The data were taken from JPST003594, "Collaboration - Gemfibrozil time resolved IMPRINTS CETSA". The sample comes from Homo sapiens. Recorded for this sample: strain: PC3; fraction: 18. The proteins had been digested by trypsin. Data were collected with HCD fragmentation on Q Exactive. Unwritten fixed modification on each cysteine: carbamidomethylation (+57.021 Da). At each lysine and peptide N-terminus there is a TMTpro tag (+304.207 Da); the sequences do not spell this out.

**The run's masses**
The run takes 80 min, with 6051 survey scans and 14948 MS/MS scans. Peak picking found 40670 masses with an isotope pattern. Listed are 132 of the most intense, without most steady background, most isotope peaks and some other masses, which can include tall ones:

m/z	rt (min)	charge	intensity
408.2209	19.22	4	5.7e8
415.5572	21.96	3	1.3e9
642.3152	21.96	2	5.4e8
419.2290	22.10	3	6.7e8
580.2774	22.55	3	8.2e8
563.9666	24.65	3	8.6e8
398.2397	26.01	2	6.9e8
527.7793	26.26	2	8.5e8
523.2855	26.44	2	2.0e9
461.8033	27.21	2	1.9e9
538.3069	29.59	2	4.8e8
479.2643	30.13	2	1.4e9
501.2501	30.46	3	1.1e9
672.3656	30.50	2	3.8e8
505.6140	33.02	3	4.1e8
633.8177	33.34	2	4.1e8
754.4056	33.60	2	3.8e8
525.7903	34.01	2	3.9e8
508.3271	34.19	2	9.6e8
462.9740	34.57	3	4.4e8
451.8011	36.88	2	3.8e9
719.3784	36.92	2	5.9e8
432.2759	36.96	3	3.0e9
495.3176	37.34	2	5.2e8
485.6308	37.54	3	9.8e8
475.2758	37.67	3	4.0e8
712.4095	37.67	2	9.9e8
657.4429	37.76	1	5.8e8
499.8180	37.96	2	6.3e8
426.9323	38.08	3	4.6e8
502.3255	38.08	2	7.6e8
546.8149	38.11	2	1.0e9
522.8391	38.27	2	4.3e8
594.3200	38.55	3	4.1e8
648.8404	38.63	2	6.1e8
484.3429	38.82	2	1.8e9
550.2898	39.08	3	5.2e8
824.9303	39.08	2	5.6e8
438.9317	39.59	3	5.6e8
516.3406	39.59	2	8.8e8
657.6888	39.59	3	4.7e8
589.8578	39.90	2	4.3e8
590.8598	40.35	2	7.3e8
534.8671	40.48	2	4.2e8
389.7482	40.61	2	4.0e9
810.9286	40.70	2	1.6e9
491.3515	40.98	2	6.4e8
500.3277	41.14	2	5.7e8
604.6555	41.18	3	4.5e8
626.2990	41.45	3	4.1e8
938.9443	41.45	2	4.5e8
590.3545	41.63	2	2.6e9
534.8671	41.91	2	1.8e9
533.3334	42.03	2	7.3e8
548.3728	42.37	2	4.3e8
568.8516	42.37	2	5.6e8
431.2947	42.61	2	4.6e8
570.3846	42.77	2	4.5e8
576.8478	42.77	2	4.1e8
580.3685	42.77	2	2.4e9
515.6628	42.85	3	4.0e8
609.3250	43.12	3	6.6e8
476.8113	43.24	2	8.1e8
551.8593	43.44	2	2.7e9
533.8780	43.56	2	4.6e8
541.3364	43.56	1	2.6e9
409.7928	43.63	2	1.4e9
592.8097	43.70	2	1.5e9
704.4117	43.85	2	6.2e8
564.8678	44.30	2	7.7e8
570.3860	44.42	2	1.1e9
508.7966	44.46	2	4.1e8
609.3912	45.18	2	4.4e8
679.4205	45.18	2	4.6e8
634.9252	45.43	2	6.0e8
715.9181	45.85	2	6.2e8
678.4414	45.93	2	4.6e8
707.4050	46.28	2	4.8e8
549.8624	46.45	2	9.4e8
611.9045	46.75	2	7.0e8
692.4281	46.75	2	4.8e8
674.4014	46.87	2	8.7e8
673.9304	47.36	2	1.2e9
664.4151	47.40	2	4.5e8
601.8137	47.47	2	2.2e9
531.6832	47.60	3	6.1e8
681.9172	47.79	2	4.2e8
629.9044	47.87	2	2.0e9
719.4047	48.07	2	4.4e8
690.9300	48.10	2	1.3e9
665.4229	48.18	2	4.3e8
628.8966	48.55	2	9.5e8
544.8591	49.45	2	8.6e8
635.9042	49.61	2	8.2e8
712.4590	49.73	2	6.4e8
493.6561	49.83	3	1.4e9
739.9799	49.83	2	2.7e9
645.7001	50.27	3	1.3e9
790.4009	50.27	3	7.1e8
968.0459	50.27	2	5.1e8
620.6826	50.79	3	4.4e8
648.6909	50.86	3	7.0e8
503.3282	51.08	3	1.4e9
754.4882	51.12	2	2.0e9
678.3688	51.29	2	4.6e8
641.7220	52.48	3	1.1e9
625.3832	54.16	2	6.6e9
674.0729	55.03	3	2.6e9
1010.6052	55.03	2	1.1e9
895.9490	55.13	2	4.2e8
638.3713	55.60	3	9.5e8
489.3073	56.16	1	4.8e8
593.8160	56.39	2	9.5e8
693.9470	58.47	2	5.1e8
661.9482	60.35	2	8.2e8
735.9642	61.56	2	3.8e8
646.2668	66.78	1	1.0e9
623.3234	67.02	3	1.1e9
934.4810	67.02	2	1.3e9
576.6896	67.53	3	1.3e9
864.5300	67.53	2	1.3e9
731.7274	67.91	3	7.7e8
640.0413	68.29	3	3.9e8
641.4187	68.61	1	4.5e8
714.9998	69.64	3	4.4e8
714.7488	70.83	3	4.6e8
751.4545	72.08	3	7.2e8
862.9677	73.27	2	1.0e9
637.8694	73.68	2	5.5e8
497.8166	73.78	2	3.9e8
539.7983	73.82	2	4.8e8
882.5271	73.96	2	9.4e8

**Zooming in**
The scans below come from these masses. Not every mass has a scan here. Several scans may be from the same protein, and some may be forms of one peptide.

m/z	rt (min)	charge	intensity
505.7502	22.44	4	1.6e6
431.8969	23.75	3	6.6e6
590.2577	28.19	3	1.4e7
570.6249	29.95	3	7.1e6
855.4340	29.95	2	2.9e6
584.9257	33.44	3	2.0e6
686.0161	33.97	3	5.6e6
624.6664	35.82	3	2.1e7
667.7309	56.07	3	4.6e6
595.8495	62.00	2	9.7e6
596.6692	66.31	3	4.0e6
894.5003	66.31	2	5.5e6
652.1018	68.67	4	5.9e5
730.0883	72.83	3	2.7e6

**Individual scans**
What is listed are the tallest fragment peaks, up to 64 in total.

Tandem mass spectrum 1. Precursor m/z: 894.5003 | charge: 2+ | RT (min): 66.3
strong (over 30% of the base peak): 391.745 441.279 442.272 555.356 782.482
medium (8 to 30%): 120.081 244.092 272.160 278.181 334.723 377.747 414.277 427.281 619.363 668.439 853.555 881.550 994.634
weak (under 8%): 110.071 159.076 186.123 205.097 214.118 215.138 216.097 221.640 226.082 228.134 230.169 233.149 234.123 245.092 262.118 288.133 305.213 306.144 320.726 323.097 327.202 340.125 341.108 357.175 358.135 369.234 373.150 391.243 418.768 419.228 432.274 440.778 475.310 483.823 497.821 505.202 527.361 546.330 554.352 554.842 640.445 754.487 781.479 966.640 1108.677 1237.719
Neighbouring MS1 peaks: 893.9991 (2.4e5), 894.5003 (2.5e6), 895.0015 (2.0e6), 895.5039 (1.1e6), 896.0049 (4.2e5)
Fragment annotation: 233.149 y2 | 442.272 b1 | 555.356 b2 | 668.439 b3 | 782.482 b4 | 881.550 b5 | 994.634 b6 | 497.821 b6^2+ | 1108.677 b7 | 554.842 b7^2+ | 1237.719 b8 | 619.363 b8^2+ | 215.138 y2-H2O | 272.160 y3-H2O | 419.228 y4-H2O | 546.330 b7-NH3^2+ | 414.277 a1 | 527.361 a2 | 640.445 a3 | 754.487 a4 | 853.555 a5 | 966.640 a6 | 159.076 internal GT | 186.123 internal NV-CO | 205.097 internal FG | 214.118 internal NV | 216.097 internal NE-CO | 226.082 internal NE-H2O | 228.134 internal LN | 234.123 internal NF-CO | 244.092 internal NE | 262.118 internal NF | 288.133 internal FGT-H2O | 306.144 internal FGT | 327.202 internal LNV | 340.125 internal NEN-H2O | 357.175 internal INE | 358.135 internal NEN | 505.202 internal NENF | 110.071 imm H | 120.081 imm F | 305.213 cleaved tag
Ranking:
- HLLNVINENFGTL [99%]
Source protein: Methionine aminopeptidase 2 (METAP2, P50579)

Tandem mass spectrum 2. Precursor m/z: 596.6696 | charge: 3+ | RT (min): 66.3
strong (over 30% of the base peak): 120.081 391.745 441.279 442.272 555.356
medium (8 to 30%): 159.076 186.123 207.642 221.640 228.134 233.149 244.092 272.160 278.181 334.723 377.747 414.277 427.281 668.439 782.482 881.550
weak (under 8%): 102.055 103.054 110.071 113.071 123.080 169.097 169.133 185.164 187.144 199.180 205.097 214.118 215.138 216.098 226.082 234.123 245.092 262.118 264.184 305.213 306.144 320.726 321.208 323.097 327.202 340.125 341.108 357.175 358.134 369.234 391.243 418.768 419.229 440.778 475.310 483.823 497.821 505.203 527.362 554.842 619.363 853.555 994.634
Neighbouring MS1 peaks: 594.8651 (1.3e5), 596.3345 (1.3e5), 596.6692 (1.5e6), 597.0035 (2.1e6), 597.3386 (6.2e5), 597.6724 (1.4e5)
The same neutral mass as scan 1, in a different charge state and at about the same time. The peaks in common include scan 1's b3, b4, b5, b6, b6^2+, b7^2+, b8^2+ and y2.
Fragment annotation: 233.149 y2 | 442.272 b1 | 221.640 b1^2+ | 555.356 b2 | 278.181 b2^2+ | 668.439 b3 | 334.723 b3^2+ | 782.482 b4 | 391.745 b4^2+ | 881.550 b5 | 441.279 b5^2+ | 994.634 b6 | 497.821 b6^2+ | 554.842 b7^2+ | 619.363 b8^2+ | 215.138 y2-H2O | 272.160 y3-H2O | 419.229 y4-H2O | 414.277 a1 | 527.362 a2 | 853.555 a5 | 159.076 internal GT | 186.123 internal NV-CO | 205.097 internal FG | 214.118 internal NV | 216.098 internal NE-CO | 226.082 internal NE-H2O | 228.134 internal LN | 234.123 internal NF-CO | 244.092 internal NE | 262.118 internal NF | 306.144 internal FGT | 327.202 internal LNV | 340.125 internal NEN-H2O | 357.175 internal INE | 358.134 internal NEN | 505.203 internal NENF | 102.055 imm E | 110.071 imm H | 120.081 imm F | 305.213 cleaved tag
Ranking:
- HLLNVINENFGTL [99%]
Source protein: Methionine aminopeptidase 2 (METAP2, P50579)

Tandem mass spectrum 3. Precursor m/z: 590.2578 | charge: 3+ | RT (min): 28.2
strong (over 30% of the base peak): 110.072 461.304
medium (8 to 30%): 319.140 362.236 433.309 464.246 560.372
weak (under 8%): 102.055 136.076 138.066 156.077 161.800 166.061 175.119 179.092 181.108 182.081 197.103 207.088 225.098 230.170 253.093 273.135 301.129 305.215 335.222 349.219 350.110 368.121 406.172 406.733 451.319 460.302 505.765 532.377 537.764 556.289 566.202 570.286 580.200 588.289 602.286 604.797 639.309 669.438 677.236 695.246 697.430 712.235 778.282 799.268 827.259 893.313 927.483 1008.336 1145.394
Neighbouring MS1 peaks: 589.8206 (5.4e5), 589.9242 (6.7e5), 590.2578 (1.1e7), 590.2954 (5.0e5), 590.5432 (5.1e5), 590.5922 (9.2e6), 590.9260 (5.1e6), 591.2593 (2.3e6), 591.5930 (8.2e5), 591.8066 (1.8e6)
Fragment annotation: 182.081 y1 | 319.140 y2 | 406.172 y3 | 566.202 y4 | 695.246 y5 | 362.236 b1 | 461.304 b2 | 560.372 b3 | 697.430 b4 | 349.219 b4^2+ | 406.733 b5^2+ | 927.483 b6 | 464.246 b6^2+ | 537.764 b7^2+ | 602.286 b8^2+ | 301.129 y2-H2O | 677.236 y5-H2O | 778.282 y6-CH4SO | 893.313 y7-CH4SO | 1008.336 y8-CH4SO | 1145.394 y9-CH4SO | 433.309 a2 | 532.377 a3 | 669.438 a4 | 197.103 internal SH-CO | 207.088 internal SH-H2O | 225.098 internal SH | 253.093 internal HD | 368.121 internal HDD | 102.055 imm E | 110.072 imm H | 136.076 imm Y | 305.215 cleaved tag
Ranking:
- GVVHDDM(ox)ECSHY [99%]
Source protein: Methionine aminopeptidase 2 (METAP2, P50579)

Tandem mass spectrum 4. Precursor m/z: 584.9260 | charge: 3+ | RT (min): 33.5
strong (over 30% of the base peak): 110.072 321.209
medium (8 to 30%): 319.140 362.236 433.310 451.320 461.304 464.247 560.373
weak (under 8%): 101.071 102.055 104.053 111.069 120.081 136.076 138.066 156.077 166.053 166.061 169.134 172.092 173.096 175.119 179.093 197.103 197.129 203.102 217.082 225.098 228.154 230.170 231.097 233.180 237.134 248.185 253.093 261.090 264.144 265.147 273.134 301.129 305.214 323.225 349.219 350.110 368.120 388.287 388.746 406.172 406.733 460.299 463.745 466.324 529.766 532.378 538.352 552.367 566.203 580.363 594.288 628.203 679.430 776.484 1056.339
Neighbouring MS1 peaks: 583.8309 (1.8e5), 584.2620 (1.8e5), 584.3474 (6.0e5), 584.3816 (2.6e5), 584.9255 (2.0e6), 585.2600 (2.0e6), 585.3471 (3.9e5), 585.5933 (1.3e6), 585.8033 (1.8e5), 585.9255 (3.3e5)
Relative to scan 3, the neutral mass is about 16.00 Da lighter. Recurring here: that scan's b2, b3, b4^2+, b5^2+, b6^2+, y2, y3 and y4. Shifted by that mass, divided by the ion's charge: that scan's b7^2+ to 529.766, b8^2+ to 594.288.
Fragment annotation: 319.140 y2 | 406.172 y3 | 566.203 y4 | 1056.339 y8 | 362.236 b1 | 461.304 b2 | 560.373 b3 | 349.219 b4^2+ | 406.733 b5^2+ | 464.247 b6^2+ | 529.766 b7^2+ | 594.288 b8^2+ | 301.129 y2-H2O | 433.310 a2 | 532.378 a3 | 197.103 internal SH-CO | 225.098 internal SH | 237.134 internal VH | 253.093 internal HD | 261.090 internal ME | 368.120 internal HDD | 102.055 imm E | 104.053 imm M | 110.072 imm H | 136.076 imm Y | 305.214 cleaved tag
Ranking:
- GVVHDDMECSHY [99%]
Source protein: Methionine aminopeptidase 2 (METAP2, P50579)

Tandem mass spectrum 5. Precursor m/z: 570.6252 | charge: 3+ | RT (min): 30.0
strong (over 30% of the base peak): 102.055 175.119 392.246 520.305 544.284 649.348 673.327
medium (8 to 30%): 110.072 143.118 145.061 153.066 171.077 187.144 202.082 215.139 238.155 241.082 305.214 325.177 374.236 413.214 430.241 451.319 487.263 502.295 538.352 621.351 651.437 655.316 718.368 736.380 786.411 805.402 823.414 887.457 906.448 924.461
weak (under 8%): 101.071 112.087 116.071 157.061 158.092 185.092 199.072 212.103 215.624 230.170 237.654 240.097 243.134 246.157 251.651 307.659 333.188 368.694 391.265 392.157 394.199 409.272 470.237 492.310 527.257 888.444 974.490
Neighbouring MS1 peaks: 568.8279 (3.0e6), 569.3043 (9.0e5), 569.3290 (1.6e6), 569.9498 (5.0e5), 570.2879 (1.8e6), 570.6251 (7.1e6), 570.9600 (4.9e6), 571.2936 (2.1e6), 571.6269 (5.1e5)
Fragment annotation: 175.119 y1 | 246.157 y2 | 333.188 y3 | 430.241 y4 | 215.624 y4^2+ | 487.263 y5 | 544.284 y6 | 673.327 y7 | 786.411 y8 | 887.457 y9 | 974.490 y10 | 392.246 b1 | 520.305 b2 | 649.348 b3 | 736.380 b4 | 823.414 b5 | 924.461 b6 | 158.092 y1-NH3 | 413.214 y4-NH3 | 470.237 y5-NH3 | 527.257 y6-NH3 | 655.316 y7-H2O | 502.295 b2-H2O | 718.368 b4-H2O | 805.402 b5-H2O | 906.448 b6-H2O | 492.310 a2 | 621.351 a3 | 185.092 internal PS | 187.144 internal TL-CO | 212.103 internal GGP | 215.139 internal TL | 243.134 internal LE | 101.071 imm Q | 102.055 imm E | 112.087 imm R-NH3 | 305.214 cleaved tag
Ranking:
- SQESSTLEGGPSAR [99%]
Source protein: Protein phosphatase 1 regulatory subunit 12C (PPP1R12C, Q9BZL4)

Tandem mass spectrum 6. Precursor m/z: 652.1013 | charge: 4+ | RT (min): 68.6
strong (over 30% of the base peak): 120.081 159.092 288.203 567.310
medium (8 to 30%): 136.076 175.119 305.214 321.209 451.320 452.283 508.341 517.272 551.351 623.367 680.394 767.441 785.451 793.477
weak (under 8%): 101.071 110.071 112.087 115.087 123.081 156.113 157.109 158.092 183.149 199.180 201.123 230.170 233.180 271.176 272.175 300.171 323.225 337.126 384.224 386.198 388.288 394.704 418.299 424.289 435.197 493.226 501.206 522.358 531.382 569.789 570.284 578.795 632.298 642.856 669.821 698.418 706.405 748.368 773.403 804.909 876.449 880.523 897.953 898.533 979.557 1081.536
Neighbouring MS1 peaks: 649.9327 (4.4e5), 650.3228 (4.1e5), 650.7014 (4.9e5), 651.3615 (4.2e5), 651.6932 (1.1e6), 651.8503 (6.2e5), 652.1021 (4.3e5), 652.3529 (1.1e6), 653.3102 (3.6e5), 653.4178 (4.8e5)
Fragment annotation: 175.119 y1 | 288.203 y2 | 517.272 y4 | 632.298 y5 | 394.704 y6^2+ | 578.795 y9^2+ | 386.198 y9^3+ | 452.283 b1 | 567.310 b2 | 680.394 b3 | 793.477 b4 | 979.557 b5 | 157.109 y1-H2O | 158.092 y1-NH3 | 271.176 y2-NH3 | 569.789 y9-H2O^2+ | 570.284 y9-NH3^2+ | 748.368 y12-NH3^2+ | 804.909 y13-NH3^2+ | 897.953 y14-NH3^2+ | 424.289 a1 | 272.175 internal LW-CO | 300.171 internal LW | 501.206 internal DRDN | 101.071 imm Q | 112.087 imm R-NH3 | 120.081 imm F | 159.092 imm W | 305.214 cleaved tag
Ranking:
- FDLLWLIQDRPDRDNDLR selected as M+1 [98%]
Source protein: DNA replication licensing factor MCM7 (MCM7, P33993)

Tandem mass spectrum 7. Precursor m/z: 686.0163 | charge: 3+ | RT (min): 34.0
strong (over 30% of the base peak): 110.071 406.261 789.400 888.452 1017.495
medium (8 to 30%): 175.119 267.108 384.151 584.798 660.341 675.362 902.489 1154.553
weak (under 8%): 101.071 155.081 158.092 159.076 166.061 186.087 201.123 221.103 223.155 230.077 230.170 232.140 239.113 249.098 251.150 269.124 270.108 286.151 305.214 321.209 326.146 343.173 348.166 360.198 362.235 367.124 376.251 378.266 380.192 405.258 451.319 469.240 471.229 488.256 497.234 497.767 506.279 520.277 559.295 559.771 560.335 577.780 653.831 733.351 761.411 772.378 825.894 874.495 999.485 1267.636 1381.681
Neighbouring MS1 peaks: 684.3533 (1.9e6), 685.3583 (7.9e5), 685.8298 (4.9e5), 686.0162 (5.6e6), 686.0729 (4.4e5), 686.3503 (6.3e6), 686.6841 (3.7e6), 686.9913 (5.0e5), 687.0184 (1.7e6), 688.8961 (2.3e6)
Fragment annotation: 175.119 y1 | 360.198 y3 | 488.256 y4 | 559.295 y5 | 660.341 y6 | 888.452 y8 | 1017.495 y9 | 1154.553 y10 | 577.780 y10^2+ | 1381.681 y12 | 825.894 y15^2+ | 406.261 b1 | 560.335 b3 | 675.362 b4 | 789.400 b5 | 902.489 b6 | 520.277 b7^2+ | 584.798 b8^2+ | 158.092 y1-NH3 | 286.151 y2-NH3 | 343.173 y3-NH3 | 471.229 y4-NH3 | 999.485 y9-H2O | 772.378 b5-NH3 | 378.266 a1 | 761.411 a5 | 874.495 a6 | 155.081 internal PG | 186.087 internal QG | 223.155 internal LH-CO | 230.077 internal N(deam)N | 239.113 internal HE-CO | 249.098 internal HE-H2O | 251.150 internal LH | 267.108 internal HE | 270.108 internal PGN(deam) | 380.192 internal LHE | 384.151 internal PGN(deam)N | 497.234 internal PGN(deam)NL | 101.071 imm Q | 110.071 imm H | 305.214 cleaved tag
Ranking:
- TPGN(deam)NLHEVETAQGQR [98%]
Source protein: Probable RNA-binding protein EIF1AD (EIF1AD, Q8N9N8)

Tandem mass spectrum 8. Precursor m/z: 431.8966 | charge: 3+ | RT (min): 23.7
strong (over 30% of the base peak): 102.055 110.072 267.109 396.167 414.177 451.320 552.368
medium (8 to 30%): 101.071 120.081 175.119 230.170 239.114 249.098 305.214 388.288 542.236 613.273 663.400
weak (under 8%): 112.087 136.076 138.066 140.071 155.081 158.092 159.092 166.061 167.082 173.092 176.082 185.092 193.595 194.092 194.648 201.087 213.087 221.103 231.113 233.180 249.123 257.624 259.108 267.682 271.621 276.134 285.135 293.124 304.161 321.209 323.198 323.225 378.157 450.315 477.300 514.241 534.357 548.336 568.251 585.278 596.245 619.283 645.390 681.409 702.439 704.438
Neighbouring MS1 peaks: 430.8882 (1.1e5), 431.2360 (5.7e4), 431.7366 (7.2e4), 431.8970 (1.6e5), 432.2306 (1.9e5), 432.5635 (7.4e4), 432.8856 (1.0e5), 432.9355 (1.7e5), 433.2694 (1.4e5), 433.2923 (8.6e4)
Fragment annotation: no ion series assigned
Ranking: not identified

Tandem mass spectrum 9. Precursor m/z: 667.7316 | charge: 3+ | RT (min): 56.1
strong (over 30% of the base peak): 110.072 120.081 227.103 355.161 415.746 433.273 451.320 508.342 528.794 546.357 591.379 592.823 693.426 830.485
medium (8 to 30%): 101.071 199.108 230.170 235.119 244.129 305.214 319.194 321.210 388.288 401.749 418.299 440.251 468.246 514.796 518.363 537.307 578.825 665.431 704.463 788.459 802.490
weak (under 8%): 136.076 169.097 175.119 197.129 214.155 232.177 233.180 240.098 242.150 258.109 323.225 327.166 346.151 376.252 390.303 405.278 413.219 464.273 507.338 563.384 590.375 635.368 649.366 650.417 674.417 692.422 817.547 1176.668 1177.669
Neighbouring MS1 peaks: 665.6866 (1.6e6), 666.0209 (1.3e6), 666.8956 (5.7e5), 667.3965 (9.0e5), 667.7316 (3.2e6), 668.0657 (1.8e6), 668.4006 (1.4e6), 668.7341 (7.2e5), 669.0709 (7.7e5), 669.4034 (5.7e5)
Fragment annotation: 451.320 y1 | 508.342 y2 | 591.379 y3 | 704.463 y4 | 817.547 y5 | 433.273 b1 | 546.357 b2 | 693.426 b3 | 830.485 b4 | 415.746 b4^2+ | 464.273 b5^2+ | 528.794 b6^2+ | 592.823 b7^2+ | 649.366 b8^2+ | 405.278 a1 | 518.363 a2 | 665.431 a3 | 802.490 a4 | 197.129 internal IT(-h2o) | 199.108 internal PE-CO | 214.155 internal QL-CO | 227.103 internal PE | 235.119 internal HP | 240.098 internal EQ-H2O | 242.150 internal QL | 258.109 internal EQ | 355.161 internal PEQ | 468.246 internal PEQL | 101.071 imm Q | 110.072 imm H | 120.081 imm F | 305.214 cleaved tag
Ranking:
- QLFHPEQLIT(-h2o)GK [70%]
- QIFHPEQLIT(-h2o)GK [15%]
Leucine and isoleucine cannot be told apart here.
Source protein: Tubulin alpha-1B chain (TUBA1B, P68363) (or a close relative)

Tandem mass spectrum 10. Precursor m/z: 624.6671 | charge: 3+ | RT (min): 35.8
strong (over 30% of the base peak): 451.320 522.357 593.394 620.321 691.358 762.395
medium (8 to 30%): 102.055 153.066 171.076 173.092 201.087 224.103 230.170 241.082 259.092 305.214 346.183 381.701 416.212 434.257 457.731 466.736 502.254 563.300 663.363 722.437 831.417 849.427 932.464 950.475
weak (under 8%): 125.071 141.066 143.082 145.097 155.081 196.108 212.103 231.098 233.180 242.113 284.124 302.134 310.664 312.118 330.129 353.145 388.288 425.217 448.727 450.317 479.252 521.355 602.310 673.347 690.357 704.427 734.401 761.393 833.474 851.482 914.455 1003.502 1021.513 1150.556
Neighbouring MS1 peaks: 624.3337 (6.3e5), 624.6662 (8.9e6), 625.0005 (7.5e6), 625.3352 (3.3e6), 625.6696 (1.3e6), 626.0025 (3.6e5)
Fragment annotation: 451.320 y1 | 522.357 y2 | 593.394 y3 | 722.437 y4 | 851.482 y5 | 434.257 b1 | 563.300 b2 | 620.321 b3 | 691.358 b4 | 762.395 b5 | 849.427 b6 | 950.475 b7 | 1021.513 b8 | 1150.556 b9 | 704.427 y4-H2O | 833.474 y5-H2O | 602.310 b3-H2O | 673.347 b4-H2O | 831.417 b6-H2O | 932.464 b7-H2O | 1003.502 b8-H2O | 663.363 a4 | 734.401 a5 | 143.082 internal AA | 145.097 internal TA-CO | 155.081 internal TA-H2O | 173.092 internal TA | 201.087 internal AE | 231.098 internal EE-CO | 241.082 internal EE-H2O | 259.092 internal EE | 284.124 internal TAE-H2O | 302.134 internal TAE | 312.118 internal AEE-H2O | 330.129 internal AEE | 102.055 imm E | 305.214 cleaved tag
Ranking:
- EEGAASTAEEAAK [99%]
Source protein: Methionine aminopeptidase 2 (METAP2, P50579)

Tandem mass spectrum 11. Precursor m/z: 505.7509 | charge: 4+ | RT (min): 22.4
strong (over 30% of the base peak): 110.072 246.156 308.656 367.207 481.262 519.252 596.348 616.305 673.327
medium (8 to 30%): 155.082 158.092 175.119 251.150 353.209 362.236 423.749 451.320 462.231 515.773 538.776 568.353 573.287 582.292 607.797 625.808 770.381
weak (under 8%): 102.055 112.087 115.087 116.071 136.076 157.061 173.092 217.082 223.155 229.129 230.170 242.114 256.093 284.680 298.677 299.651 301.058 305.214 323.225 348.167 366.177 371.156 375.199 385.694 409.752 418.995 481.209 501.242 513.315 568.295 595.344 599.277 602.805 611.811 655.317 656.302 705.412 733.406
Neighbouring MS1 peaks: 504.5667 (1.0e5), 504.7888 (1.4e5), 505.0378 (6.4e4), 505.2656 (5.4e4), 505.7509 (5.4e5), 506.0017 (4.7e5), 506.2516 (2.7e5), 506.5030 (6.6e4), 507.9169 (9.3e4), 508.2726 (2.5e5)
Fragment annotation: 175.119 y1 | 246.156 y2 | 375.199 y3 | 462.231 y4 | 519.252 y5 | 616.305 y6 | 308.656 y6^2+ | 673.327 y7 | 770.381 y8 | 385.694 y8^2+ | 362.236 b1 | 596.348 b3 | 298.677 b3^2+ | 733.406 b4 | 367.207 b4^2+ | 423.749 b5^2+ | 481.262 b6^2+ | 538.776 b7^2+ | 582.292 b8^2+ | 625.808 b9^2+ | 158.092 y1-NH3 | 229.129 y2-NH3 | 599.277 y6-NH3 | 299.651 y6-H2O^2+ | 655.317 y7-H2O | 656.302 y7-NH3 | 573.287 b8-H2O^2+ | 568.353 a3 | 705.412 a4 | 155.082 internal PG | 217.082 internal SE | 223.155 internal HL-CO | 242.114 internal SPG | 251.150 internal HL | 366.177 internal HLD | 371.156 internal PGSE | 102.055 imm E | 110.072 imm H | 112.087 imm R-NH3 | 305.214 cleaved tag
Ranking:
- GPHHLDN(deam)SSPGPGSEAR [99%]
Source protein: Ataxin-2-like protein (ATXN2L, Q8WWM7)

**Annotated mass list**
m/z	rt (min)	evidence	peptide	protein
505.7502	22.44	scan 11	GPHHLDN(deam)SSPGPGSEAR	ATXN2L
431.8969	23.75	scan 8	no label	-
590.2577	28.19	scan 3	GVVHDDM(ox)ECSHY	METAP2
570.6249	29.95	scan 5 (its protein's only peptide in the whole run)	SQESSTLEGGPSAR	PPP1R12C (rests on one peptide)
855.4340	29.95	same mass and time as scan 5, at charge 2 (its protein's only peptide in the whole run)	SQESSTLEGGPSAR	PPP1R12C (rests on one peptide)
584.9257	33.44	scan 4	GVVHDDMECSHY	METAP2
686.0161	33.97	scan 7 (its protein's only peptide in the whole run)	TPGN(deam)NLHEVETAQGQR	EIF1AD (rests on one peptide)
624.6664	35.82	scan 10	EEGAASTAEEAAK	METAP2
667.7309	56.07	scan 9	QLFHPEQLIT(-h2o)GK (I or L uncertain)	TUBA1B (or a close relative)
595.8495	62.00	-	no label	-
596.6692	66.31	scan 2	HLLNVINENFGTL	METAP2
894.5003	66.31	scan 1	HLLNVINENFGTL	METAP2
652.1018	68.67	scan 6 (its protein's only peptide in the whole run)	FDLLWLIQDRPDRDNDLR selected as M+1	MCM7 (rests on one peptide)
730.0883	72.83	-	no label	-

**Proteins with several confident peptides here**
- Scans 1, 2, 3, 4 and 10: 3 peptides of Methionine aminopeptidase 2 (METAP2, P50579). These scans cover residues 24-36, 372-383 and 401-413 of its 478 residues.